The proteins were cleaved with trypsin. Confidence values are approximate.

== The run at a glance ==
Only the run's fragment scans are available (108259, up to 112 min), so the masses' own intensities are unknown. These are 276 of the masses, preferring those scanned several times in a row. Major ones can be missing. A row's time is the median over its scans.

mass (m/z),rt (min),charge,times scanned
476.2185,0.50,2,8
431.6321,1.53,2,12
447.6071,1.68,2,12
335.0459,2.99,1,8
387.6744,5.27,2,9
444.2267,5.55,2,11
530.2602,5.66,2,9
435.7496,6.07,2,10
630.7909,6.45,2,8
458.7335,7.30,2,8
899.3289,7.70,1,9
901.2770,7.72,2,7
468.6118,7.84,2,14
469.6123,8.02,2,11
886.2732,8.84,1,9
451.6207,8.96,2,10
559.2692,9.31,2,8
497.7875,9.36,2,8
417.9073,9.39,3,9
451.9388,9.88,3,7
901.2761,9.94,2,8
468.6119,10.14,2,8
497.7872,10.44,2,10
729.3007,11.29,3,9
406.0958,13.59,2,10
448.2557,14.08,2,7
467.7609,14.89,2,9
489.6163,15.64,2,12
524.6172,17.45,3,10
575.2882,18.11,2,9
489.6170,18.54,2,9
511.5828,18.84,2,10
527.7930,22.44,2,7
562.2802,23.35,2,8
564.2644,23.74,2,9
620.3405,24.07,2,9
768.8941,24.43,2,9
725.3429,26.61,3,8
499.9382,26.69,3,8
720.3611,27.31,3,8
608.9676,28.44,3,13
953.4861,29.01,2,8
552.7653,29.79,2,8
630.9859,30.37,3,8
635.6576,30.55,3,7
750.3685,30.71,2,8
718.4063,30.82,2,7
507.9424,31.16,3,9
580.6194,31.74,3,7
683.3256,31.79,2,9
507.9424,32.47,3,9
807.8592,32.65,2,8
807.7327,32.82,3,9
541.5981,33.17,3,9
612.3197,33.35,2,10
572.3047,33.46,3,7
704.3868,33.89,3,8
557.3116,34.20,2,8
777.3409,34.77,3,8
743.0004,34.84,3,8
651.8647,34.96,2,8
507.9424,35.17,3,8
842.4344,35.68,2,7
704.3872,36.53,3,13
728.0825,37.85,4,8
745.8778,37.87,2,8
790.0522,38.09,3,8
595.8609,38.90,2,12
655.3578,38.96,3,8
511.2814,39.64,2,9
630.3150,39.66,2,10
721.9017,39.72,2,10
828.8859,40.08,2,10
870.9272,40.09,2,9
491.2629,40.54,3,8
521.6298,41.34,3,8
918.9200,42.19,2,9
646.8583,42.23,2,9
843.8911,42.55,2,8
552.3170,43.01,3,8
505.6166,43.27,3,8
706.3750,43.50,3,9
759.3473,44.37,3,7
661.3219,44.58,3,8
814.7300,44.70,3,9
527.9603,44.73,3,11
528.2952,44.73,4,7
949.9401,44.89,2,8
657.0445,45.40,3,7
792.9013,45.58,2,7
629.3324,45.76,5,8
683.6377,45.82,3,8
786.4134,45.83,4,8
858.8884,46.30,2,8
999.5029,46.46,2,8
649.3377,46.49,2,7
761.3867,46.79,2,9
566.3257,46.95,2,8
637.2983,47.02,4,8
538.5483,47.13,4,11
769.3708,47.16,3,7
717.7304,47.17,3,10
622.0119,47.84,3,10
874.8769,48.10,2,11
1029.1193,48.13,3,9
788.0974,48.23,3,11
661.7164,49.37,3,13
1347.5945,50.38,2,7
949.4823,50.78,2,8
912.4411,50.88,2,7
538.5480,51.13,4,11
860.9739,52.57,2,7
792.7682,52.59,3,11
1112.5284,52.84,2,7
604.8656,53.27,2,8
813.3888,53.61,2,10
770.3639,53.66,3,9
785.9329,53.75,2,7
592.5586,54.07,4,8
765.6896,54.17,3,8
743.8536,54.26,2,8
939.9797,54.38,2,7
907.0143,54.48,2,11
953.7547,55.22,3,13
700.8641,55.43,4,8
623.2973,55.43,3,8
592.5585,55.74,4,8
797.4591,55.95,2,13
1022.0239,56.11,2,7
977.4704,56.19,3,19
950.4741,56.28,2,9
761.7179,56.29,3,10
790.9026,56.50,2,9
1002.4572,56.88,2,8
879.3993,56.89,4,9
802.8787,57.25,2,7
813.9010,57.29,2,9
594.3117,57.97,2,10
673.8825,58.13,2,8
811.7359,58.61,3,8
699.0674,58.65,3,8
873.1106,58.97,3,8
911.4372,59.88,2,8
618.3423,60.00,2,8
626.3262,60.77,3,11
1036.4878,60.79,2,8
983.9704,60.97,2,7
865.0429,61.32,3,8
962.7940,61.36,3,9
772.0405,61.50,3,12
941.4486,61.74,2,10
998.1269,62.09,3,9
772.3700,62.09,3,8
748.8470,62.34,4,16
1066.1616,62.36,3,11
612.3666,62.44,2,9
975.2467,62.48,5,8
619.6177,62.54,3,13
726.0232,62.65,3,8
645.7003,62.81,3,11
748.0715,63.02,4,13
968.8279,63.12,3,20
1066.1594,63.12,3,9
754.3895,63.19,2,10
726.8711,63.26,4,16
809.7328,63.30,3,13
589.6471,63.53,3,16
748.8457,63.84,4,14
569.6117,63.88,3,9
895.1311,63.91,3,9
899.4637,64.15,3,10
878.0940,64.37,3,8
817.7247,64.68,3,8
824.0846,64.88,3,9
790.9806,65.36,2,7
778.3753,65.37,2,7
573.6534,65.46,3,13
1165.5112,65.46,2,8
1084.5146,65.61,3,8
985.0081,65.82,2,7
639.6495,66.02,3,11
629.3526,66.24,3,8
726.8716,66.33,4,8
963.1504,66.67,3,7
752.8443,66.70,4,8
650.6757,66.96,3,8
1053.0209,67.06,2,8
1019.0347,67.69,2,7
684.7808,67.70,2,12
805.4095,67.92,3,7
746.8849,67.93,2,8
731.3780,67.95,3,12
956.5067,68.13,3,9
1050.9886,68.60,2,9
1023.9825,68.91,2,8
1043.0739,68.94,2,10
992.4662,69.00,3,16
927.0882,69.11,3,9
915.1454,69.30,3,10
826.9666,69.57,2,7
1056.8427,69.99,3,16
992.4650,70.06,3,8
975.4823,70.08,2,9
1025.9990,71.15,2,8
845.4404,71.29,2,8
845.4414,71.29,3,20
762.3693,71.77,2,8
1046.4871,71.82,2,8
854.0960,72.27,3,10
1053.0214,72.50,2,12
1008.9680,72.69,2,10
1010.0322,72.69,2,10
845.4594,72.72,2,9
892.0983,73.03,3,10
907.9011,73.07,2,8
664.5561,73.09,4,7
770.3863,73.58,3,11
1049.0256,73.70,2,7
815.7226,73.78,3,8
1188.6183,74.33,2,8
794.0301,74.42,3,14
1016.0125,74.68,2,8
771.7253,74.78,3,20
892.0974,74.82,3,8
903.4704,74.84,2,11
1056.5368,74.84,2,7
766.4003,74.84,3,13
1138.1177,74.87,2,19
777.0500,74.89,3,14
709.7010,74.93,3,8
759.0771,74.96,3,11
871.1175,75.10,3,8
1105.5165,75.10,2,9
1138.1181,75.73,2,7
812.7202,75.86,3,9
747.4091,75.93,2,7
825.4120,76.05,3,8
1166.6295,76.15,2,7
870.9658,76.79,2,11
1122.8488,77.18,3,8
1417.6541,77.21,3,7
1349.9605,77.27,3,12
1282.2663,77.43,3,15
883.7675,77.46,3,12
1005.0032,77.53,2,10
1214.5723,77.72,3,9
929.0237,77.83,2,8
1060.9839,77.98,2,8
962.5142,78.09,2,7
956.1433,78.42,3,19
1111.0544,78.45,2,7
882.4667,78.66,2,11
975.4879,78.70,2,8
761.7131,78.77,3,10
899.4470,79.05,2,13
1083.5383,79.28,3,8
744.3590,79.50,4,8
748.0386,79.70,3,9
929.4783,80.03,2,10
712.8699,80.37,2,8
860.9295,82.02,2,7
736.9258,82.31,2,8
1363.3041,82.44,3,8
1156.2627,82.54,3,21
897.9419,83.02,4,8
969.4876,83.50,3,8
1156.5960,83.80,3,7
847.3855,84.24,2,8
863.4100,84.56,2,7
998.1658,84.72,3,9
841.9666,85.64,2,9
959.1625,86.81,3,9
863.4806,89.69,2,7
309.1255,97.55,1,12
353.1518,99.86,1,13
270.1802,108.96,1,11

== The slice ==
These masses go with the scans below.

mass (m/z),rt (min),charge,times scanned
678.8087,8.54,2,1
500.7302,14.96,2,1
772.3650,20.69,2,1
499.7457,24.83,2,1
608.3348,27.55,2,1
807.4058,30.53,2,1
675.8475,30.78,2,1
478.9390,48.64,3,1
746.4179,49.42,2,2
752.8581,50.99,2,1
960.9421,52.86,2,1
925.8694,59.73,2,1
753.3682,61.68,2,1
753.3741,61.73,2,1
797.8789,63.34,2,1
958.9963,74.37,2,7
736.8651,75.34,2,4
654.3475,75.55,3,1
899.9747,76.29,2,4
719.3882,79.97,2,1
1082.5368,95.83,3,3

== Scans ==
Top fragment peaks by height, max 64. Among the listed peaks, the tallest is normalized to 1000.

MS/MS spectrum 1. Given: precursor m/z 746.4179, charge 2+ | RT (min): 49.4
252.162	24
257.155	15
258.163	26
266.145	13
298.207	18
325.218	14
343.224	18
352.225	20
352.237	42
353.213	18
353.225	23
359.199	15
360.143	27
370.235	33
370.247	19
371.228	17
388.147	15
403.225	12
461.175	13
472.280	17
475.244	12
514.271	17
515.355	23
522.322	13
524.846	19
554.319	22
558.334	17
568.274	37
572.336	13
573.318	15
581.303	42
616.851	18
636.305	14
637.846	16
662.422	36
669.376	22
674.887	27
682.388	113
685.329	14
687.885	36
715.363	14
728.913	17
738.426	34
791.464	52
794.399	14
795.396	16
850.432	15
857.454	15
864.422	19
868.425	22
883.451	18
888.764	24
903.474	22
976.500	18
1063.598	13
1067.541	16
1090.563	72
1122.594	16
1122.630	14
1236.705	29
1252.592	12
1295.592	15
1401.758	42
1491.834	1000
Peptide call: (+57.02)-AKLTTEEFIAAIK
Est. probability: 80%
Not ruled out: something else [20%]
Annotated peaks:
252.162	24 ?
257.155	15 b2
258.163	26 ?
266.145	13 ?
298.207	18 ?
325.218	14 ?
343.224	18 ?
352.225	20 ?
352.237	42 b3-H2O
353.213	18 b3-NH3
353.225	23 ?
359.199	15 ?
360.143	27 ?
370.235	33 ?
370.247	19 b3
371.228	17 ?
388.147	15 ?
403.225	12 ?
461.175	13 ?
472.280	17 ?
475.244	12 ?
514.271	17 ?
515.355	23 y5
522.322	13 ?
524.846	19 ?
554.319	22 b5-H2O
558.334	17 ?
568.274	37 ?
572.336	13 b5
573.318	15 ?
581.303	42 b10²⁺
616.851	18 ?
636.305	14 ?
637.846	16 ?
662.422	36 y6
669.376	22 ?
674.887	27 ?
682.388	113 y12²⁺
685.329	14 ?
687.885	36 ?
715.363	14 ?
728.913	17 ?
738.426	34 ?
791.464	52 y7
794.399	14 ?
795.396	16 ?
850.432	15 ?
857.454	15 ?
864.422	19 ?
868.425	22 ?
883.451	18 ?
888.764	24 ?
903.474	22 y8-NH3
976.500	18 ?
1063.598	13 ?
1067.541	16 ?
1090.563	72 b9
1122.594	16 y10
1122.630	14 ?
1236.705	29 ?
1252.592	12 ?
1295.592	15 ?
1401.758	42 ?
1491.834	1000 prec

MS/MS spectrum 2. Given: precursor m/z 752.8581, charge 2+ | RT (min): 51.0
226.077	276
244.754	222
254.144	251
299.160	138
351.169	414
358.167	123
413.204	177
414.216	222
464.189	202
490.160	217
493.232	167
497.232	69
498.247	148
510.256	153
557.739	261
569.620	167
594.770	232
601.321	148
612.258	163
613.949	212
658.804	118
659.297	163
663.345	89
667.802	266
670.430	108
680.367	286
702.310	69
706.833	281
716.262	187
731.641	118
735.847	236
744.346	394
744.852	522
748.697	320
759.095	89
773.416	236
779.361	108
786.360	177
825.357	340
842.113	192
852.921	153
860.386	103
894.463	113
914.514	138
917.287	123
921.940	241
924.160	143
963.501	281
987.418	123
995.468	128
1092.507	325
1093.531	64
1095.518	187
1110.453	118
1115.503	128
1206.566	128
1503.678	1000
Peptide call: GLQNPGIDVFC(+57.02)ER
Est. probability: 99%
Annotated peaks:
226.077	276 ?
244.754	222 ?
254.144	251 ?
299.160	138 ?
351.169	414 ?
358.167	123 ?
413.204	177 b4
414.216	222 ?
464.189	202 y3
490.160	217 ?
493.232	167 b5-NH3
497.232	69 ?
498.247	148 ?
510.256	153 b5
557.739	261 ?
569.620	167 ?
594.770	232 y10-H2O²⁺
601.321	148 ?
612.258	163 ?
613.949	212 ?
658.804	118 y11-H2O²⁺
659.297	163 y11-NH3²⁺
663.345	89 b7-NH3
667.802	266 y11²⁺
670.430	108 ?
680.367	286 b7
702.310	69 ?
706.833	281 ?
716.262	187 ?
731.641	118 ?
735.847	236 ?
744.346	394 prec-NH3²⁺
744.852	522 prec-NH3²⁺+i
748.697	320 ?
759.095	89 ?
773.416	236 ?
779.361	108 ?
786.360	177 ?
825.357	340 y6
842.113	192 ?
852.921	153 ?
860.386	103 ?
894.463	113 b9
914.514	138 ?
917.287	123 ?
921.940	241 ?
924.160	143 ?
963.501	281 ?
987.418	123 ?
995.468	128 y8
1092.507	325 y9
1093.531	64 ?
1095.518	187 ?
1110.453	118 ?
1115.503	128 ?
1206.566	128 y10
1503.678	1000 ?

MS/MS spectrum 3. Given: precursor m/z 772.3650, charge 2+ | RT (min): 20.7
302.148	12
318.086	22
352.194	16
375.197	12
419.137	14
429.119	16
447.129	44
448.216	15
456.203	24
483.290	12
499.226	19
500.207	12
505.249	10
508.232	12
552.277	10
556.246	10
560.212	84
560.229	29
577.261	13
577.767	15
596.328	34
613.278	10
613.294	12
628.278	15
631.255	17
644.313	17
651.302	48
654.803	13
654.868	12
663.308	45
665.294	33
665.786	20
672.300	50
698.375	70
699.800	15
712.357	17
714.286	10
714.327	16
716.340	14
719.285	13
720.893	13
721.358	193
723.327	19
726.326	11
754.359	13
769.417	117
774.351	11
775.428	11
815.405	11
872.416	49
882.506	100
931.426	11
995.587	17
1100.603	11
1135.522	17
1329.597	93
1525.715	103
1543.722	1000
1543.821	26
Peptide call: AFTAGSHGTTFGGHPV
Est. probability: 90%
Annotated peaks:
302.148	12 b3-H2O
318.086	22 ?
352.194	16 y3
375.197	12 ?
419.137	14 ?
429.119	16 ?
447.129	44 ?
448.216	15 b5
456.203	24 ?
483.290	12 ?
499.226	19 ?
500.207	12 ?
505.249	10 y10²⁺
508.232	12 ?
552.277	10 ?
556.246	10 ?
560.212	84 ?
560.229	29 ?
577.261	13 y12²⁺
577.767	15 y12²⁺+i
596.328	34 ?
613.278	10 ?
613.294	12 y6
628.278	15 ?
631.255	17 ?
644.313	17 a7
651.302	48 ?
654.803	13 ?
654.868	12 ?
663.308	45 y14²⁺
665.294	33 b14²⁺
665.786	20 ?
672.300	50 b7
698.375	70 ?
699.800	15 ?
712.357	17 ?
714.286	10 ?
714.327	16 ?
716.340	14 ?
719.285	13 ?
720.893	13 ?
721.358	193 ?
723.327	19 ?
726.326	11 ?
754.359	13 ?
769.417	117 ?
774.351	11 ?
775.428	11 ?
815.405	11 y8
872.416	49 y9
882.506	100 ?
931.426	11 b10
995.587	17 ?
1100.603	11 ?
1135.522	17 b12
1329.597	93 b14
1525.715	103 ?
1543.722	1000 prec
1543.821	26 ?

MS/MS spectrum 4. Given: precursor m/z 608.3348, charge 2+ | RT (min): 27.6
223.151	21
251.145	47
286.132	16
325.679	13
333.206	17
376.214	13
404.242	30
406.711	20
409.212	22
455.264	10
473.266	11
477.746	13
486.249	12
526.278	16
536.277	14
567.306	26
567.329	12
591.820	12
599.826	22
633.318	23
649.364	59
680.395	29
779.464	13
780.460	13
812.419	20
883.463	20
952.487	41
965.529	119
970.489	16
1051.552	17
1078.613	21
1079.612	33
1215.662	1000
Peptide call: HIGEVLYASVK
Est. probability: 99%
Annotated peaks:
223.151	21 a2
251.145	47 b2
286.132	16 ?
325.679	13 ?
333.206	17 y3
376.214	13 ?
404.242	30 y4
406.711	20 b7²⁺
409.212	22 ?
455.264	10 ?
473.266	11 ?
477.746	13 ?
486.249	12 ?
526.278	16 b10-H2O²⁺
536.277	14 b5
567.306	26 y5
567.329	12 ?
591.820	12 ?
599.826	22 prec-NH3²⁺
633.318	23 ?
649.364	59 b6
680.395	29 y6
779.464	13 y7
780.460	13 ?
812.419	20 b7
883.463	20 b8
952.487	41 b9-H2O
965.529	119 y9
970.489	16 b9
1051.552	17 b10-H2O
1078.613	21 y10
1079.612	33 ?
1215.662	1000 prec

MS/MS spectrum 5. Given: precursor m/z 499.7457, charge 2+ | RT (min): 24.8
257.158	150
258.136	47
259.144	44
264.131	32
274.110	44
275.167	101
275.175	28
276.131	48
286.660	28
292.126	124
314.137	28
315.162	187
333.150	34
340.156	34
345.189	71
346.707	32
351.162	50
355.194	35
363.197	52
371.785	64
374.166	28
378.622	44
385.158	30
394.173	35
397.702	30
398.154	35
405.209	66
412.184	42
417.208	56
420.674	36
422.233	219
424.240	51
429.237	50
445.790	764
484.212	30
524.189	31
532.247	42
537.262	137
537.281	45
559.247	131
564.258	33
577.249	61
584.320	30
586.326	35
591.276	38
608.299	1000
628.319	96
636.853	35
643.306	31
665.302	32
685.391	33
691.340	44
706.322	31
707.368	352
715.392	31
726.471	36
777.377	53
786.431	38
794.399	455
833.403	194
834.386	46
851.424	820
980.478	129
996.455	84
Peptide call: FGSVADFQK
Est. probability: 99%
Annotated peaks:
257.158	150 y2-H2O
258.136	47 ?
259.144	44 ?
264.131	32 a3
274.110	44 ?
275.167	101 y2
275.175	28 ?
276.131	48 internal FQ
286.660	28 ?
292.126	124 b3
314.137	28 ?
315.162	187 internal GSVA
333.150	34 ?
340.156	34 ?
345.189	71 ?
346.707	32 ?
351.162	50 ?
355.194	35 ?
363.197	52 ?
371.785	64 ?
374.166	28 ?
378.622	44 ?
385.158	30 ?
394.173	35 ?
397.702	30 y7²⁺
398.154	35 ?
405.209	66 y3-NH3
412.184	42 ?
417.208	56 y8-H2O²⁺
420.674	36 ?
422.233	219 y3
424.240	51 ?
429.237	50 ?
445.790	764 ?
484.212	30 ?
524.189	31 ?
532.247	42 ?
537.262	137 y4
537.281	45 ?
559.247	131 b6-H2O
564.258	33 ?
577.249	61 ?
584.320	30 ?
586.326	35 ?
591.276	38 y5-NH3
608.299	1000 y5
628.319	96 ?
636.853	35 ?
643.306	31 ?
665.302	32 ?
685.391	33 ?
691.340	44 ?
706.322	31 ?
707.368	352 y6
715.392	31 ?
726.471	36 ?
777.377	53 y7-NH3
786.431	38 ?
794.399	455 y7
833.403	194 y8-H2O
834.386	46 ?
851.424	820 y8
980.478	129 ?
996.455	84 ?

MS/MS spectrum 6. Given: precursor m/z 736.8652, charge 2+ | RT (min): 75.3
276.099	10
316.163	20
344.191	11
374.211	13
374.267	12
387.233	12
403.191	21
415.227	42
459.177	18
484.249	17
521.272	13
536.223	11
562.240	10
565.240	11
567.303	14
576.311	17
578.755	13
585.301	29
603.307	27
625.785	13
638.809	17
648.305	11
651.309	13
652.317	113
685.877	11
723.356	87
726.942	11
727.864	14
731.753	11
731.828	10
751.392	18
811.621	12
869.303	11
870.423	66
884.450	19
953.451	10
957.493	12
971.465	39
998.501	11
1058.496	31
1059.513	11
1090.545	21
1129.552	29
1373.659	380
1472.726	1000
Peptide call: VPFASTFAMFAAGR
Est. probability: 99%
Annotated peaks:
276.099	10 ?
316.163	20 internal PFA
344.191	11 b3
374.211	13 y4
374.267	12 ?
387.233	12 a4
403.191	21 internal PFAS
415.227	42 b4
459.177	18 ?
484.249	17 b5-H2O
521.272	13 y5
536.223	11 ?
562.240	10 ?
565.240	11 ?
567.303	14 ?
576.311	17 ?
578.755	13 ?
585.301	29 b6-H2O
603.307	27 b6
625.785	13 ?
638.809	17 y12²⁺
648.305	11 ?
651.309	13 internal PFASTF
652.317	113 y6
685.877	11 ?
723.356	87 y7
726.942	11 ?
727.864	14 prec-H2O²⁺
731.753	11 ?
731.828	10 ?
751.392	18 ?
811.621	12 ?
869.303	11 ?
870.423	66 y8
884.450	19 ?
953.451	10 y9-H2O
957.493	12 ?
971.465	39 y9
998.501	11 ?
1058.496	31 y10
1059.513	11 ?
1090.545	21 ?
1129.552	29 y11
1373.659	380 y13
1472.726	1000 prec

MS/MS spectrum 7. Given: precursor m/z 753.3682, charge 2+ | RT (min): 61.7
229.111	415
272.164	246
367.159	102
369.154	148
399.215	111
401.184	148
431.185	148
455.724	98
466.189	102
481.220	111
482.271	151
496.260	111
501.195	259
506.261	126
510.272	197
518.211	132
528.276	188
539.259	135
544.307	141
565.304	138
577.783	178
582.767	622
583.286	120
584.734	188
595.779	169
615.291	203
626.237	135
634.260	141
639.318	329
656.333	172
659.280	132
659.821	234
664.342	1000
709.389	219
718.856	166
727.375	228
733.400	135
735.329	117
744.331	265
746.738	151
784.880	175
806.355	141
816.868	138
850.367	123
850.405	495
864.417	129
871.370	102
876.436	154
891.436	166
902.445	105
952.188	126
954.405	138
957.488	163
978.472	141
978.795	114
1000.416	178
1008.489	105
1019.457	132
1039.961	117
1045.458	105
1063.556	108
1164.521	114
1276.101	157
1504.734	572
Peptide call: EVIWQADPAYWK
Est. probability: 99%
Annotated peaks:
229.111	415 ?
272.164	246 ?
367.159	102 ?
369.154	148 ?
399.215	111 ?
401.184	148 ?
431.185	148 ?
455.724	98 ?
466.189	102 ?
481.220	111 y8-NH3²⁺
482.271	151 ?
496.260	111 y3
501.195	259 ?
506.261	126 ?
510.272	197 b4-H2O
518.211	132 ?
528.276	188 b4
539.259	135 ?
544.307	141 ?
565.304	138 ?
577.783	178 ?
582.767	622 y9²⁺
583.286	120 ?
584.734	188 ?
595.779	169 ?
615.291	203 ?
626.237	135 ?
634.260	141 ?
639.318	329 y10²⁺
656.333	172 b5
659.280	132 ?
659.821	234 ?
664.342	1000 y5
709.389	219 ?
718.856	166 ?
727.375	228 b6
733.400	135 ?
735.329	117 ?
744.331	265 ?
746.738	151 ?
784.880	175 ?
806.355	141 ?
816.868	138 ?
850.367	123 ?
850.405	495 y7
864.417	129 ?
871.370	102 ?
876.436	154 ?
891.436	166 ?
902.445	105 ?
952.188	126 ?
954.405	138 ?
957.488	163 ?
978.472	141 y8
978.795	114 ?
1000.416	178 ?
1008.489	105 ?
1019.457	132 ?
1039.961	117 ?
1045.458	105 ?
1063.556	108 ?
1164.521	114 ?
1276.101	157 ?
1504.734	572 ?

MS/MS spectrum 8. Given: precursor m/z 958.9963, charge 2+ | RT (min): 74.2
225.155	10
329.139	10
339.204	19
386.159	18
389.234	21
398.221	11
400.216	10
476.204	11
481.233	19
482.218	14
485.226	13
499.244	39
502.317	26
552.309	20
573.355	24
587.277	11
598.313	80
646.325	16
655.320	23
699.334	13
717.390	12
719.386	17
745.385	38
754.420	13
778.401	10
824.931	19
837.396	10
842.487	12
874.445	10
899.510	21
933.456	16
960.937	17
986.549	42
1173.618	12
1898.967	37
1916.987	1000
Peptide call: IGVNDVFGESGPATALLEK
Est. probability: 99%
Annotated peaks:
225.155	10 ?
329.139	10 ?
339.204	19 ?
386.159	18 ?
389.234	21 y3
398.221	11 ?
400.216	10 ?
476.204	11 ?
481.233	19 b5-H2O
482.218	14 b5-NH3
485.226	13 ?
499.244	39 b5
502.317	26 y4
552.309	20 ?
573.355	24 y5
587.277	11 ?
598.313	80 b6
646.325	16 ?
655.320	23 ?
699.334	13 ?
717.390	12 a7
719.386	17 ?
745.385	38 b7
754.420	13 ?
778.401	10 ?
824.931	19 ?
837.396	10 ?
842.487	12 y8
874.445	10 ?
899.510	21 y9
933.456	16 ?
960.937	17 ?
986.549	42 y10
1173.618	12 ?
1898.967	37 ?
1916.987	1000 prec

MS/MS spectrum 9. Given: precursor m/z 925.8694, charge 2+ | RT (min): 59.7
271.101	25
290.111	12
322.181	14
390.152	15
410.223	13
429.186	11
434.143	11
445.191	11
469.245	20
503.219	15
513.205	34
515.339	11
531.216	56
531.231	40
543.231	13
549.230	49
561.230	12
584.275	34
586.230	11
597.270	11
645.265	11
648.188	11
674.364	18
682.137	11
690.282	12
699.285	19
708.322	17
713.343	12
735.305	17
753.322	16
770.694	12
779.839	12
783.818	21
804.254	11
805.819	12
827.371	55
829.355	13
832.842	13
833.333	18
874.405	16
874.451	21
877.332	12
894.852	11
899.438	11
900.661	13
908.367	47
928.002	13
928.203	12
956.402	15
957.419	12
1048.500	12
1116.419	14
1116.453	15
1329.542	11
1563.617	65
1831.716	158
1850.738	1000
Peptide call: WTSSSWC(+57.02)EDQDFFR
Est. probability: 99%
Annotated peaks:
271.101	25 ?
290.111	12 ?
322.181	14 y2
390.152	15 ?
410.223	13 ?
429.186	11 ?
434.143	11 ?
445.191	11 ?
469.245	20 ?
503.219	15 ?
513.205	34 ?
515.339	11 ?
531.216	56 b5-H2O
531.231	40 ?
543.231	13 ?
549.230	49 b5
561.230	12 ?
584.275	34 y4
586.230	11 ?
597.270	11 ?
645.265	11 ?
648.188	11 ?
674.364	18 ?
682.137	11 ?
690.282	12 ?
699.285	19 ?
708.322	17 ?
713.343	12 ?
735.305	17 b6
753.322	16 ?
770.694	12 ?
779.839	12 ?
783.818	21 ?
804.254	11 ?
805.819	12 ?
827.371	55 y6
829.355	13 ?
832.842	13 y13²⁺
833.333	18 ?
874.405	16 ?
874.451	21 ?
877.332	12 b7-H2O
894.852	11 ?
899.438	11 ?
900.661	13 ?
908.367	47 ?
928.002	13 ?
928.203	12 ?
956.402	15 y7
957.419	12 ?
1048.500	12 ?
1116.419	14 ?
1116.453	15 y8
1329.542	11 ?
1563.617	65 y12
1831.716	158 ?
1850.738	1000 prec

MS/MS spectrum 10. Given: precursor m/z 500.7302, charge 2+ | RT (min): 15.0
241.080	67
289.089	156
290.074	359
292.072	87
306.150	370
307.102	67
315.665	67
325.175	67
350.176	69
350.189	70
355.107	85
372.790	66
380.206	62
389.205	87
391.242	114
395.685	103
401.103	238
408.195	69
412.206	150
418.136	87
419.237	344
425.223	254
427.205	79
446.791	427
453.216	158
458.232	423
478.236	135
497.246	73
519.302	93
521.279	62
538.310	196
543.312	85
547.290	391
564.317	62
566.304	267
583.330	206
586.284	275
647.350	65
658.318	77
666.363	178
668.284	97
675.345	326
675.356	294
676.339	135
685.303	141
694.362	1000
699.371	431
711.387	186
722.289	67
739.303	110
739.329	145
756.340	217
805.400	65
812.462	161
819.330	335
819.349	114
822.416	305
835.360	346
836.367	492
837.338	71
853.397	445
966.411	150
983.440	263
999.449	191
Peptide call: FPAHLQQC(+57.02)
Est. probability: 99%
Annotated peaks:
241.080	67 ?
289.089	156 ?
290.074	359 y2-NH3
292.072	87 ?
306.150	370 ?
307.102	67 y2
315.665	67 ?
325.175	67 ?
350.176	69 ?
350.189	70 ?
355.107	85 ?
372.790	66 ?
380.206	62 ?
389.205	87 ?
391.242	114 ?
395.685	103 ?
401.103	238 ?
408.195	69 ?
412.206	150 ?
418.136	87 y3-NH3
419.237	344 internal PAHL
425.223	254 a4
427.205	79 y7²⁺
446.791	427 ?
453.216	158 b4
458.232	423 ?
478.236	135 ?
497.246	73 ?
519.302	93 ?
521.279	62 ?
538.310	196 a5
543.312	85 ?
547.290	391 internal PAHLQ
564.317	62 ?
566.304	267 b5
583.330	206 ?
586.284	275 ?
647.350	65 ?
658.318	77 ?
666.363	178 a6
668.284	97 y5-NH3
675.345	326 ?
675.356	294 internal PAHLQQ
676.339	135 b6-H2O
685.303	141 y5
694.362	1000 b6
699.371	431 ?
711.387	186 ?
722.289	67 ?
739.303	110 y6-NH3
739.329	145 ?
756.340	217 y6
805.400	65 b7-NH3
812.462	161 ?
819.330	335 ?
819.349	114 ?
822.416	305 b7
835.360	346 ?
836.367	492 y7-NH3
837.338	71 ?
853.397	445 y7
966.411	150 ?
983.440	263 ?
999.449	191 ?

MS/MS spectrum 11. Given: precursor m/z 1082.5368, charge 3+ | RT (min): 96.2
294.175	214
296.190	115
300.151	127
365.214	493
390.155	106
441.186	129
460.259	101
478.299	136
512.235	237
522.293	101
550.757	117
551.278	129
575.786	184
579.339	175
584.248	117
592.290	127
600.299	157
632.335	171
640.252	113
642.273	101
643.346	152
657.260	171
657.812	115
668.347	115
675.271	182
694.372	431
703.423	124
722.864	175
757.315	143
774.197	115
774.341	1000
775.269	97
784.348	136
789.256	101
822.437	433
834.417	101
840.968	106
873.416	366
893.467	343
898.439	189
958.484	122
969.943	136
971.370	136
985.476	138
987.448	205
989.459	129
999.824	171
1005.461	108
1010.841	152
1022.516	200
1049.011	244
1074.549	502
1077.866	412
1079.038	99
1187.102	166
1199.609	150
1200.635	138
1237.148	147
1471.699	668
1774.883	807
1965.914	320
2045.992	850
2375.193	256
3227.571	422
Peptide call: EC(+57.02)VNTAVVNIVNGTPVEDALQEAQDTLAFK
Est. probability: 98%
Annotated peaks:
294.175	214 y2
296.190	115 ?
300.151	127 internal DAL
365.214	493 y3
390.155	106 ?
441.186	129 ?
460.259	101 ?
478.299	136 y4
512.235	237 internal PVEDA
522.293	101 ?
550.757	117 ?
551.278	129 ?
575.786	184 y10²⁺
579.339	175 y5
584.248	117 ?
592.290	127 ?
600.299	157 ?
632.335	171 y11²⁺
640.252	113 ?
642.273	101 ?
643.346	152 ?
657.260	171 b6-H2O
657.812	115 ?
668.347	115 ?
675.271	182 b6
694.372	431 y6
703.423	124 ?
722.864	175 ?
757.315	143 b7-NH3
774.197	115 ?
774.341	1000 b7
775.269	97 ?
784.348	136 ?
789.256	101 ?
822.437	433 y7
834.417	101 ?
840.968	106 ?
873.416	366 b8
893.467	343 y8
898.439	189 ?
958.484	122 y18-NH3²⁺
969.943	136 ?
971.370	136 ?
985.476	138 ?
987.448	205 b9
989.459	129 ?
999.824	171 ?
1005.461	108 ?
1010.841	152 ?
1022.516	200 y9
1049.011	244 ?
1074.549	502 ?
1077.866	412 ?
1079.038	99 ?
1187.102	166 y22²⁺
1199.609	150 b11
1200.635	138 ?
1237.148	147 ?
1471.699	668 b14
1774.883	807 y16
1965.914	320 b19-NH3
2045.992	850 ?
2375.193	256 ?
3227.571	422 ?

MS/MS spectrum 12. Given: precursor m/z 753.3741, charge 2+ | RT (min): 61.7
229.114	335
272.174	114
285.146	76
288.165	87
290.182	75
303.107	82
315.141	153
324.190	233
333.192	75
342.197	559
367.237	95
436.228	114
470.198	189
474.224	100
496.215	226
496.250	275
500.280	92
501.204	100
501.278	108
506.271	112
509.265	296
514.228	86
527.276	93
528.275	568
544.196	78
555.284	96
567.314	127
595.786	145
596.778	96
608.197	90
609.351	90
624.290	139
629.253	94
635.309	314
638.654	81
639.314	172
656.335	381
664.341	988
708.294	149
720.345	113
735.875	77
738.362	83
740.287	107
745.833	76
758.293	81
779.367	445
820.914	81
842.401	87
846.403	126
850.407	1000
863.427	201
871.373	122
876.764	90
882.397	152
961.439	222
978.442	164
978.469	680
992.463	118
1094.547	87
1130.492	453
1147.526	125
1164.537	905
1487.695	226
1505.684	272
Same precursor as scan 7 and at about the same time. Shared peaks include scan 7's b4, b5, y3, y5, y7, y8 and y10²⁺.
Peptide call: EVIWQADPAYWK
Est. probability: 99%
Annotated peaks:
229.114	335 b2
272.174	114 ?
285.146	76 ?
288.165	87 ?
290.182	75 ?
303.107	82 ?
315.141	153 internal WQ
324.190	233 b3-H2O
333.192	75 y2
342.197	559 b3
367.237	95 ?
436.228	114 ?
470.198	189 ?
474.224	100 ?
496.215	226 ?
496.250	275 y3
500.280	92 a4
501.204	100 internal WQAD
501.278	108 ?
506.271	112 ?
509.265	296 ?
514.228	86 ?
527.276	93 ?
528.275	568 b4
544.196	78 ?
555.284	96 ?
567.314	127 ?
595.786	145 ?
596.778	96 ?
608.197	90 ?
609.351	90 ?
624.290	139 ?
629.253	94 ?
635.309	314 ?
638.654	81 ?
639.314	172 y10²⁺
656.335	381 b5
664.341	988 y5
708.294	149 ?
720.345	113 ?
735.875	77 ?
738.362	83 ?
740.287	107 ?
745.833	76 ?
758.293	81 ?
779.367	445 y6
820.914	81 ?
842.401	87 b7
846.403	126 ?
850.407	1000 y7
863.427	201 ?
871.373	122 ?
876.764	90 ?
882.397	152 ?
961.439	222 y8-NH3
978.442	164 ?
978.469	680 y8
992.463	118 b9-H2O
1094.547	87 ?
1130.492	453 ?
1147.526	125 y9-NH3
1164.537	905 y9
1487.695	226 ?
1505.684	272 ?

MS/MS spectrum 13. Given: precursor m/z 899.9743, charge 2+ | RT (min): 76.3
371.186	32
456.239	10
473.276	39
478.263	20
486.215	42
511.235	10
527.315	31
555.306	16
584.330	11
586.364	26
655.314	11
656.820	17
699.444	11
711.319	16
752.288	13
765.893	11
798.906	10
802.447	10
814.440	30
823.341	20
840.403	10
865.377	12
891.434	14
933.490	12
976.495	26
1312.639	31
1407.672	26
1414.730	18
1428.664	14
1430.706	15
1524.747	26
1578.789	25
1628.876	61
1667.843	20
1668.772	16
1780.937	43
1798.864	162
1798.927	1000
Peptide call: GLVDGIGTEEEILGQIR
Est. probability: 90%
Annotated peaks:
371.186	32 ?
456.239	10 ?
473.276	39 y4
478.263	20 ?
486.215	42 ?
511.235	10 ?
527.315	31 a6
555.306	16 b6
584.330	11 ?
586.364	26 y5
655.314	11 ?
656.820	17 ?
699.444	11 y6
711.319	16 ?
752.288	13 ?
765.893	11 ?
798.906	10 ?
802.447	10 ?
814.440	30 ?
823.341	20 ?
840.403	10 ?
865.377	12 ?
891.434	14 ?
933.490	12 ?
976.495	26 ?
1312.639	31 ?
1407.672	26 ?
1414.730	18 y13
1428.664	14 ?
1430.706	15 ?
1524.747	26 ?
1578.789	25 ?
1628.876	61 ?
1667.843	20 ?
1668.772	16 ?
1780.937	43 ?
1798.864	162 ?
1798.927	1000 prec

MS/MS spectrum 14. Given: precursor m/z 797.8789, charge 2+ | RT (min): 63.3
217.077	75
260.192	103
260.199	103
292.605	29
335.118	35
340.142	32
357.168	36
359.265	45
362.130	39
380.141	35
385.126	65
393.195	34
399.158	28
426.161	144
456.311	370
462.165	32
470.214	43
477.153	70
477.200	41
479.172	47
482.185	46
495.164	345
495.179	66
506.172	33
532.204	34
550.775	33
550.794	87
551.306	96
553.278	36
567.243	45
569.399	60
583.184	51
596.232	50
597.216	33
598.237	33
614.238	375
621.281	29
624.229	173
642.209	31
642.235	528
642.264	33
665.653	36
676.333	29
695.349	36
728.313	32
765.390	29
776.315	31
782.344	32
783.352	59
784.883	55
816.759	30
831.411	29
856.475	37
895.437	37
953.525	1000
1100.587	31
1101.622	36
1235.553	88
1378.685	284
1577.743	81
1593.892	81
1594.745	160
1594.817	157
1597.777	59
Peptide call: SEYDFPGDDIPVIK
Est. probability: 99%
Annotated peaks:
217.077	75 b2
260.192	103 ?
260.199	103 y2
292.605	29 ?
335.118	35 ?
340.142	32 ?
357.168	36 ?
359.265	45 y3
362.130	39 b3-H2O
380.141	35 b3
385.126	65 ?
393.195	34 ?
399.158	28 ?
426.161	144 internal YDF
456.311	370 y4
462.165	32 ?
470.214	43 ?
477.153	70 b4-H2O
477.200	41 ?
479.172	47 ?
482.185	46 ?
495.164	345 ?
495.179	66 b4
506.172	33 ?
532.204	34 ?
550.775	33 ?
550.794	87 y10²⁺
551.306	96 ?
553.278	36 ?
567.243	45 ?
569.399	60 y5
583.184	51 ?
596.232	50 ?
597.216	33 ?
598.237	33 ?
614.238	375 a5
621.281	29 ?
624.229	173 b5-H2O
642.209	31 ?
642.235	528 b5
642.264	33 ?
665.653	36 ?
676.333	29 ?
695.349	36 ?
728.313	32 ?
765.390	29 ?
776.315	31 ?
782.344	32 ?
783.352	59 ?
784.883	55 ?
816.759	30 ?
831.411	29 ?
856.475	37 y8
895.437	37 ?
953.525	1000 y9
1100.587	31 y10
1101.622	36 ?
1235.553	88 ?
1378.685	284 y12
1577.743	81 ?
1593.892	81 ?
1594.745	160 prec
1594.817	157 ?
1597.777	59 ?

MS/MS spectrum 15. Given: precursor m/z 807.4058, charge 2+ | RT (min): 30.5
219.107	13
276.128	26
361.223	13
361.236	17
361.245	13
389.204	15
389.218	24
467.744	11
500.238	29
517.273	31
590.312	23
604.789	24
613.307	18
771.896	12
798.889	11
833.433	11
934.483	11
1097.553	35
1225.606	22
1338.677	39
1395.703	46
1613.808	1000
Peptide call: AFGIQYTDKDNTLK
Est. probability: 99%
Annotated peaks:
219.107	13 ?
276.128	26 ?
361.223	13 a4
361.236	17 ?
361.245	13 y3
389.204	15 ?
389.218	24 b4
467.744	11 y8²⁺
500.238	29 ?
517.273	31 b5
590.312	23 y5
604.789	24 y10-NH3²⁺
613.307	18 y10²⁺
771.896	12 y13²⁺
798.889	11 prec-NH3²⁺
833.433	11 y7
934.483	11 y8
1097.553	35 y9
1225.606	22 y10
1338.677	39 y11
1395.703	46 y12
1613.808	1000 prec

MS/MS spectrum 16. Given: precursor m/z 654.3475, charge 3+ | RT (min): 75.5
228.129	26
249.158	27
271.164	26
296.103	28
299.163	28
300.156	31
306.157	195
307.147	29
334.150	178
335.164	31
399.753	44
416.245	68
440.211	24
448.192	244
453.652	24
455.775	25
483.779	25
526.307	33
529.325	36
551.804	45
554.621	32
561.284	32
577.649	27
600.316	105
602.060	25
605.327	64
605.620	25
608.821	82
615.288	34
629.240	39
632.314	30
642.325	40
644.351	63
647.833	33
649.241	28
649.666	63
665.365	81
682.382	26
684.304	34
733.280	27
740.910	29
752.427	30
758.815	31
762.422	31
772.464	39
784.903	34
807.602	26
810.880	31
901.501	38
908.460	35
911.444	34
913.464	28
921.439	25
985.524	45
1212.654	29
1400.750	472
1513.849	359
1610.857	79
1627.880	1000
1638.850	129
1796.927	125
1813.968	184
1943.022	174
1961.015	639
Peptide call: FWNLALDSIEKDIPATK
Est. probability: 99%
Annotated peaks:
228.129	26 ?
249.158	27 ?
271.164	26 ?
296.103	28 ?
299.163	28 ?
300.156	31 internal ALD
306.157	195 a2
307.147	29 ?
334.150	178 b2
335.164	31 ?
399.753	44 ?
416.245	68 y4
440.211	24 ?
448.192	244 b3
453.652	24 ?
455.775	25 ?
483.779	25 ?
526.307	33 ?
529.325	36 y5
551.804	45 ?
554.621	32 ?
561.284	32 b4
577.649	27 ?
600.316	105 y11-NH3²⁺
602.060	25 ?
605.327	64 y16³⁺
605.620	25 ?
608.821	82 y11²⁺
615.288	34 b5-NH3
629.240	39 ?
632.314	30 b5
642.325	40 ?
644.351	63 y6
647.833	33 ?
649.241	28 ?
649.666	63 ?
665.365	81 y12²⁺
682.382	26 ?
684.304	34 ?
733.280	27 ?
740.910	29 ?
752.427	30 ?
758.815	31 ?
762.422	31 ?
772.464	39 y7
784.903	34 ?
807.602	26 ?
810.880	31 ?
901.501	38 y8
908.460	35 ?
911.444	34 ?
913.464	28 ?
921.439	25 ?
985.524	45 ?
1212.654	29 ?
1400.750	472 y13
1513.849	359 y14
1610.857	79 y15-NH3
1627.880	1000 y15
1638.850	129 ?
1796.927	125 b16-H2O
1813.968	184 y16
1943.022	174 ?
1961.015	639 prec

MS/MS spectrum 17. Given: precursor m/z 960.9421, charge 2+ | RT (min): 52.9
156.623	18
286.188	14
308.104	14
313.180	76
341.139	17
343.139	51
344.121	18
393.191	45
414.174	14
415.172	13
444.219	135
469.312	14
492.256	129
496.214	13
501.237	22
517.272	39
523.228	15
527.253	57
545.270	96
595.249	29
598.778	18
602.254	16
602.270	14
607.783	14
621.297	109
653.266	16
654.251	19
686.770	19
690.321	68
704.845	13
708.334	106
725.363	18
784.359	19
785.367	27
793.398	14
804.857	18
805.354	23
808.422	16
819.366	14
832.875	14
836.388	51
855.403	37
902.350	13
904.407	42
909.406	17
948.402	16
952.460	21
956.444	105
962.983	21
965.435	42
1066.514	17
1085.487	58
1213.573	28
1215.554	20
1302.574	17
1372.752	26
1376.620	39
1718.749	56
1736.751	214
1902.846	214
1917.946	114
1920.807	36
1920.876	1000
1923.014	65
Peptide call: LAQMTYQETAYEVMSR
Est. probability: 99%
Annotated peaks:
156.623	18 ?
286.188	14 ?
308.104	14 ?
313.180	76 b3
341.139	17 ?
343.139	51 ?
344.121	18 ?
393.191	45 y3
414.174	14 ?
415.172	13 ?
444.219	135 b4
469.312	14 ?
492.256	129 y4
496.214	13 ?
501.237	22 ?
517.272	39 ?
523.228	15 ?
527.253	57 b5-H2O
545.270	96 b5
595.249	29 ?
598.778	18 ?
602.254	16 ?
602.270	14 ?
607.783	14 ?
621.297	109 y5
653.266	16 ?
654.251	19 ?
686.770	19 ?
690.321	68 b6-H2O
704.845	13 ?
708.334	106 b6
725.363	18 ?
784.359	19 y6
785.367	27 ?
793.398	14 ?
804.857	18 y13²⁺
805.354	23 y13²⁺+i
808.422	16 ?
819.366	14 b7-NH3
832.875	14 ?
836.388	51 b7
855.403	37 y7
902.350	13 ?
904.407	42 y15²⁺
909.406	17 ?
948.402	16 b8-NH3
952.460	21 ?
956.444	105 y8
962.983	21 ?
965.435	42 b8
1066.514	17 ?
1085.487	58 y9
1213.573	28 ?
1215.554	20 ?
1302.574	17 ?
1372.752	26 ?
1376.620	39 y11
1718.749	56 y14-H2O
1736.751	214 y14
1902.846	214 ?
1917.946	114 ?
1920.807	36 ?
1920.876	1000 prec
1923.014	65 ?

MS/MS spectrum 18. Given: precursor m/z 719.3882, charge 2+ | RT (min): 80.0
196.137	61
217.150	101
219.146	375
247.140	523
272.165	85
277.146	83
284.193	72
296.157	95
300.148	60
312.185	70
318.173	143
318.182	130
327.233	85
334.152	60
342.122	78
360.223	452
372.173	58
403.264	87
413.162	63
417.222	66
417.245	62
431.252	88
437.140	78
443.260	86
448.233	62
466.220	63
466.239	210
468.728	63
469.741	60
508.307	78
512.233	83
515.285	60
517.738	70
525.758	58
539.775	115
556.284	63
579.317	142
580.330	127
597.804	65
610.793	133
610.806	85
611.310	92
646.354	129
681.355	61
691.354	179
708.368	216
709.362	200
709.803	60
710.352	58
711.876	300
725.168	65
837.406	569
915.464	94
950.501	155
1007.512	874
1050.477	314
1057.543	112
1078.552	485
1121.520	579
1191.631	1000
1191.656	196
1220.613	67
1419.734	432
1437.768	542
Peptide call: FVLAGLEELGFSR
Est. probability: 99%
Annotated peaks:
196.137	61 ?
217.150	101 ?
219.146	375 a2
247.140	523 b2
272.165	85 ?
277.146	83 ?
284.193	72 internal VLA
296.157	95 ?
300.148	60 ?
312.185	70 ?
318.173	143 ?
318.182	130 internal LGF
327.233	85 ?
334.152	60 ?
342.122	78 ?
360.223	452 b3
372.173	58 internal LEE
403.264	87 ?
413.162	63 ?
417.222	66 ?
417.245	62 ?
431.252	88 ?
437.140	78 ?
443.260	86 ?
448.233	62 y4-H2O
466.220	63 ?
466.239	210 y4
468.728	63 ?
469.741	60 ?
508.307	78 ?
512.233	83 ?
515.285	60 ?
517.738	70 ?
525.758	58 ?
539.775	115 y10²⁺
556.284	63 ?
579.317	142 y5
580.330	127 ?
597.804	65 ?
610.793	133 ?
610.806	85 ?
611.310	92 ?
646.354	129 ?
681.355	61 ?
691.354	179 y6-NH3
708.368	216 y6
709.362	200 ?
709.803	60 ?
710.352	58 ?
711.876	300 ?
725.168	65 ?
837.406	569 y7
915.464	94 ?
950.501	155 y8
1007.512	874 y9
1050.477	314 ?
1057.543	112 ?
1078.552	485 y10
1121.520	579 ?
1191.631	1000 y11
1191.656	196 ?
1220.613	67 ?
1419.734	432 ?
1437.768	542 prec

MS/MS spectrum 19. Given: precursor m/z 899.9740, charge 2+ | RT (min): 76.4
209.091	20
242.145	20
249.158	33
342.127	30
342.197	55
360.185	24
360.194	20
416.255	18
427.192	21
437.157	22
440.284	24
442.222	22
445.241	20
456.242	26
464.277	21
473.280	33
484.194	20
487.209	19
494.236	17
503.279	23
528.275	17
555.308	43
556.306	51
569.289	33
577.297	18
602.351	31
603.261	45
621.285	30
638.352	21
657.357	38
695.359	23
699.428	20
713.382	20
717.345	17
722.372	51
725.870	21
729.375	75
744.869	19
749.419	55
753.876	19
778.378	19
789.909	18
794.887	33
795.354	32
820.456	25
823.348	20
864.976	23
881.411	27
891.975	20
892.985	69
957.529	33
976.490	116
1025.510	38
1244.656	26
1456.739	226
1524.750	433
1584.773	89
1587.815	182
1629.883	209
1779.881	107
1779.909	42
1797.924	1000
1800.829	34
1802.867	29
Peptide call: GLVDGIGTEEEILGQIR
Est. probability: 60%
Not ruled out: something else [40%]
Annotated peaks:
209.091	20 ?
242.145	20 ?
249.158	33 ?
342.127	30 ?
342.197	55 ?
360.185	24 ?
360.194	20 ?
416.255	18 y3
427.192	21 ?
437.157	22 ?
440.284	24 ?
442.222	22 b5
445.241	20 ?
456.242	26 ?
464.277	21 ?
473.280	33 y4
484.194	20 ?
487.209	19 ?
494.236	17 ?
503.279	23 ?
528.275	17 ?
555.308	43 b6
556.306	51 ?
569.289	33 ?
577.297	18 ?
602.351	31 ?
603.261	45 ?
621.285	30 ?
638.352	21 ?
657.357	38 ?
695.359	23 b8-H2O
699.428	20 ?
713.382	20 b8
717.345	17 ?
722.372	51 ?
725.870	21 ?
729.375	75 ?
744.869	19 ?
749.419	55 ?
753.876	19 ?
778.378	19 ?
789.909	18 ?
794.887	33 ?
795.354	32 ?
820.456	25 ?
823.348	20 ?
864.976	23 ?
881.411	27 ?
891.975	20 ?
892.985	69 ?
957.529	33 y8
976.490	116 ?
1025.510	38 ?
1244.656	26 y11
1456.739	226 ?
1524.750	433 ?
1584.773	89 ?
1587.815	182 ?
1629.883	209 ?
1779.881	107 ?
1779.909	42 ?
1797.924	1000 ?
1800.829	34 ?
1802.867	29 ?

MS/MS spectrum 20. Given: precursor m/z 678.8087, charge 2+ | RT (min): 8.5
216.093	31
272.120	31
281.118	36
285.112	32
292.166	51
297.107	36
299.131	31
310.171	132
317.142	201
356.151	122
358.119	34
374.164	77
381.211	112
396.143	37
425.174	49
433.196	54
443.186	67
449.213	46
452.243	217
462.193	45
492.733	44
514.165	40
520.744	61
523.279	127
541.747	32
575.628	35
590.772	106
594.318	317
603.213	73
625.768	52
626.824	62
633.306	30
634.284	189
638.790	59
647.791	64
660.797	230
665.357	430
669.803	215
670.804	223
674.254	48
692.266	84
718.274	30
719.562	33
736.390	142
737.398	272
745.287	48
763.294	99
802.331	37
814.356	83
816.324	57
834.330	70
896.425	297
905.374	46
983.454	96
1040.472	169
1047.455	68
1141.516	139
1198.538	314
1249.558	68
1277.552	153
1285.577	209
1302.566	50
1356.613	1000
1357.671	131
Peptide call: ASGTGSC(+57.02)AAAAAAYK
Est. probability: 99%
Annotated peaks:
216.093	31 b3
272.120	31 ?
281.118	36 ?
285.112	32 ?
292.166	51 ?
297.107	36 ?
299.131	31 b4-H2O
310.171	132 y2
317.142	201 b4
356.151	122 b5-H2O
358.119	34 ?
374.164	77 b5
381.211	112 y3
396.143	37 ?
425.174	49 ?
433.196	54 ?
443.186	67 b6-H2O
449.213	46 ?
452.243	217 y4
462.193	45 ?
492.733	44 ?
514.165	40 ?
520.744	61 y11²⁺
523.279	127 y5
541.747	32 ?
575.628	35 ?
590.772	106 y13-H2O²⁺
594.318	317 y6
603.213	73 b7-H2O
625.768	52 ?
626.824	62 ?
633.306	30 ?
634.284	189 y14-H2O²⁺
638.790	59 ?
647.791	64 ?
660.797	230 ?
665.357	430 y7
669.803	215 prec-H2O²⁺
670.804	223 ?
674.254	48 b8-H2O
692.266	84 b8
718.274	30 ?
719.562	33 ?
736.390	142 y8
737.398	272 ?
745.287	48 b9-H2O
763.294	99 b9
802.331	37 ?
814.356	83 ?
816.324	57 b10-H2O
834.330	70 b10
896.425	297 y9
905.374	46 b11
983.454	96 y10
1040.472	169 y11
1047.455	68 b13
1141.516	139 y12
1198.538	314 y13
1249.558	68 ?
1277.552	153 ?
1285.577	209 y14
1302.566	50 ?
1356.613	1000 prec
1357.671	131 ?

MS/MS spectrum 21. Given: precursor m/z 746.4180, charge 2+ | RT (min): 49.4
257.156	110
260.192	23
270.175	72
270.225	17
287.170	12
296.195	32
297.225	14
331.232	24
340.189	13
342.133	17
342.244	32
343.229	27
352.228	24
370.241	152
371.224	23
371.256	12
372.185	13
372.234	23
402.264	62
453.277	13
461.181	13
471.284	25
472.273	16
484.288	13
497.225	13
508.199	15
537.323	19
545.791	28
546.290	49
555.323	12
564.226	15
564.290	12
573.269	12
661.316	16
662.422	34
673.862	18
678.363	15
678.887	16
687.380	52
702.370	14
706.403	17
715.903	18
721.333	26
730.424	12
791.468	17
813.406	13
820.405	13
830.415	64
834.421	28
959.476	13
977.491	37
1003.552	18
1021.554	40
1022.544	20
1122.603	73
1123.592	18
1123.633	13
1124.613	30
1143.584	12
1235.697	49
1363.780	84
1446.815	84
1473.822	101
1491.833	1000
Peptide call: (+57.02)-AKLTTEEFIAAIK
Est. probability: 85%
Not ruled out: something else [15%]
Annotated peaks:
257.156	110 b2
260.192	23 y2
270.175	72 ?
270.225	17 ?
287.170	12 ?
296.195	32 ?
297.225	14 ?
331.232	24 y3
340.189	13 ?
342.133	17 ?
342.244	32 a3
343.229	27 ?
352.228	24 b3-H2O
370.241	152 b3
371.224	23 ?
371.256	12 ?
372.185	13 ?
372.234	23 ?
402.264	62 y4
453.277	13 b4-H2O
461.181	13 ?
471.284	25 b4
472.273	16 ?
484.288	13 ?
497.225	13 ?
508.199	15 ?
537.323	19 ?
545.791	28 b9²⁺
546.290	49 ?
555.323	12 b5-NH3
564.226	15 ?
564.290	12 ?
573.269	12 ?
661.316	16 ?
662.422	34 y6
673.862	18 ?
678.363	15 ?
678.887	16 ?
687.380	52 ?
702.370	14 ?
706.403	17 ?
715.903	18 ?
721.333	26 ?
730.424	12 ?
791.468	17 y7
813.406	13 b7-NH3
820.405	13 ?
830.415	64 b7
834.421	28 ?
959.476	13 b8-H2O
977.491	37 b8
1003.552	18 y9-H2O
1021.554	40 y9
1022.544	20 ?
1122.603	73 y10
1123.592	18 ?
1123.633	13 ?
1124.613	30 ?
1143.584	12 b10-H2O
1235.697	49 y11
1363.780	84 y12
1446.815	84 ?
1473.822	101 ?
1491.833	1000 prec

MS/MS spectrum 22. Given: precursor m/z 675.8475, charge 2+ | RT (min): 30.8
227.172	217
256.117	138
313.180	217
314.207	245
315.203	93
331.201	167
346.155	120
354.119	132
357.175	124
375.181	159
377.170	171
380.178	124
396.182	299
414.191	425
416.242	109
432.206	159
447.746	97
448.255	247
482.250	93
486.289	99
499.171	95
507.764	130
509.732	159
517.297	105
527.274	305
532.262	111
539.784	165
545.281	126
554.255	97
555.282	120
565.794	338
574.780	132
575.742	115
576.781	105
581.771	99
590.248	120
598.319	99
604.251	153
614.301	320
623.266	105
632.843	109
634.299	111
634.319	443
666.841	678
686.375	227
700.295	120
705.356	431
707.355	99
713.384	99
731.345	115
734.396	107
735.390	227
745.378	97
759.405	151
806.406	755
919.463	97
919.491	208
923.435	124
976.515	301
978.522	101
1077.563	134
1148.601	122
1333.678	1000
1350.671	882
Peptide call: TTATGITAADAMVK
Est. probability: 99%
Annotated peaks:
227.172	217 ?
256.117	138 ?
313.180	217 ?
314.207	245 ?
315.203	93 ?
331.201	167 ?
346.155	120 ?
354.119	132 ?
357.175	124 b4-H2O
375.181	159 b4
377.170	171 ?
380.178	124 ?
396.182	299 ?
414.191	425 b5-H2O
416.242	109 ?
432.206	159 b5
447.746	97 ?
448.255	247 y4
482.250	93 ?
486.289	99 ?
499.171	95 ?
507.764	130 ?
509.732	159 ?
517.297	105 ?
527.274	305 b6-H2O
532.262	111 ?
539.784	165 ?
545.281	126 y5-H2O
554.255	97 ?
555.282	120 ?
565.794	338 y12-H2O²⁺
574.780	132 ?
575.742	115 ?
576.781	105 ?
581.771	99 ?
590.248	120 ?
598.319	99 ?
604.251	153 ?
614.301	320 ?
623.266	105 ?
632.843	109 ?
634.299	111 ?
634.319	443 y6
666.841	678 prec-H2O²⁺
686.375	227 ?
700.295	120 ?
705.356	431 y7
707.355	99 ?
713.384	99 ?
731.345	115 ?
734.396	107 ?
735.390	227 ?
745.378	97 ?
759.405	151 ?
806.406	755 y8
919.463	97 ?
919.491	208 y9
923.435	124 ?
976.515	301 y10
978.522	101 ?
1077.563	134 y11
1148.601	122 y12
1333.678	1000 ?
1350.671	882 ?

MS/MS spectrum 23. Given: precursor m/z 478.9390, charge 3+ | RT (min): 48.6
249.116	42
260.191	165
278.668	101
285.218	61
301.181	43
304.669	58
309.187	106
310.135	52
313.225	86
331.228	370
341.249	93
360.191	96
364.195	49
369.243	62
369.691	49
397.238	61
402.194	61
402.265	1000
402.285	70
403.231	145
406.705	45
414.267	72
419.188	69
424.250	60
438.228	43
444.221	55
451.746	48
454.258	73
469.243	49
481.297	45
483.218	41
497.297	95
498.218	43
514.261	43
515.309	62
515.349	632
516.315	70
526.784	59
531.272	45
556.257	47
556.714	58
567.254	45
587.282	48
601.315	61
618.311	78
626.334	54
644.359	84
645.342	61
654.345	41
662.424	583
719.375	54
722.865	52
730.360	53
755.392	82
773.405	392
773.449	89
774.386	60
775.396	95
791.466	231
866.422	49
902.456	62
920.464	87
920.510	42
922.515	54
Relative to scan 21, the neutral mass is about 57.03 Da lighter. Shared peaks include that scan's y2, y3, y4, y6 and y7. Moved by the same mass: that scan's b4 to 414.267, b7 to 773.405, b8 to 920.464.
Peptide call: AKLTTEEFIAAIK
Est. probability: 99%
Annotated peaks:
249.116	42 ?
260.191	165 y2
278.668	101 ?
285.218	61 ?
301.181	43 ?
304.669	58 ?
309.187	106 ?
310.135	52 ?
313.225	86 b3
331.228	370 y3
341.249	93 ?
360.191	96 ?
364.195	49 ?
369.243	62 ?
369.691	49 ?
397.238	61 b4-NH3
402.194	61 ?
402.265	1000 y4
402.285	70 ?
403.231	145 internal FIAA
406.705	45 ?
414.267	72 b4
419.188	69 ?
424.250	60 ?
438.228	43 ?
444.221	55 ?
451.746	48 y8-H2O²⁺
454.258	73 ?
469.243	49 ?
481.297	45 ?
483.218	41 ?
497.297	95 b5-H2O
498.218	43 ?
514.261	43 ?
515.309	62 b5
515.349	632 y5
516.315	70 ?
526.784	59 ?
531.272	45 ?
556.257	47 ?
556.714	58 ?
567.254	45 ?
587.282	48 ?
601.315	61 ?
618.311	78 ?
626.334	54 ?
644.359	84 b6
645.342	61 ?
654.345	41 ?
662.424	583 y6
719.375	54 ?
722.865	52 ?
730.360	53 ?
755.392	82 b7-H2O
773.405	392 b7
773.449	89 y7-H2O
774.386	60 ?
775.396	95 ?
791.466	231 y7
866.422	49 ?
902.456	62 b8-H2O
920.464	87 b8
920.510	42 y8
922.515	54 ?

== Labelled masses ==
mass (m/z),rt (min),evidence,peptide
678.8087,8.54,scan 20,ASGTGSC(+57.02)AAAAAAYK
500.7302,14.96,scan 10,FPAHLQQC(+57.02)
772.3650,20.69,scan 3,AFTAGSHGTTFGGHPV
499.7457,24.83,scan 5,FGSVADFQK
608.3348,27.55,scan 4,HIGEVLYASVK
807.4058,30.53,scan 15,AFGIQYTDKDNTLK
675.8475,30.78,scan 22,TTATGITAADAMVK
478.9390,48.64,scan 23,AKLTTEEFIAAIK
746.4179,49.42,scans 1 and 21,(+57.02)-AKLTTEEFIAAIK
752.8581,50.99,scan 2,GLQNPGIDVFC(+57.02)ER
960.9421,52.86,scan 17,LAQMTYQETAYEVMSR
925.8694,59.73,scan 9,WTSSSWC(+57.02)EDQDFFR
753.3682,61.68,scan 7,EVIWQADPAYWK
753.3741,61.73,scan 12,EVIWQADPAYWK
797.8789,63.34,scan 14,SEYDFPGDDIPVIK
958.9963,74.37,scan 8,IGVNDVFGESGPATALLEK
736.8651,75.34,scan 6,VPFASTFAMFAAGR
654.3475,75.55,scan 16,FWNLALDSIEKDIPATK
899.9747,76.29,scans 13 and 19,GLVDGIGTEEEILGQIR
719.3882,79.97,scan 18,FVLAGLEELGFSR
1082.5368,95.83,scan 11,EC(+57.02)VNTAVVNIVNGTPVEDALQEAQDTLAFK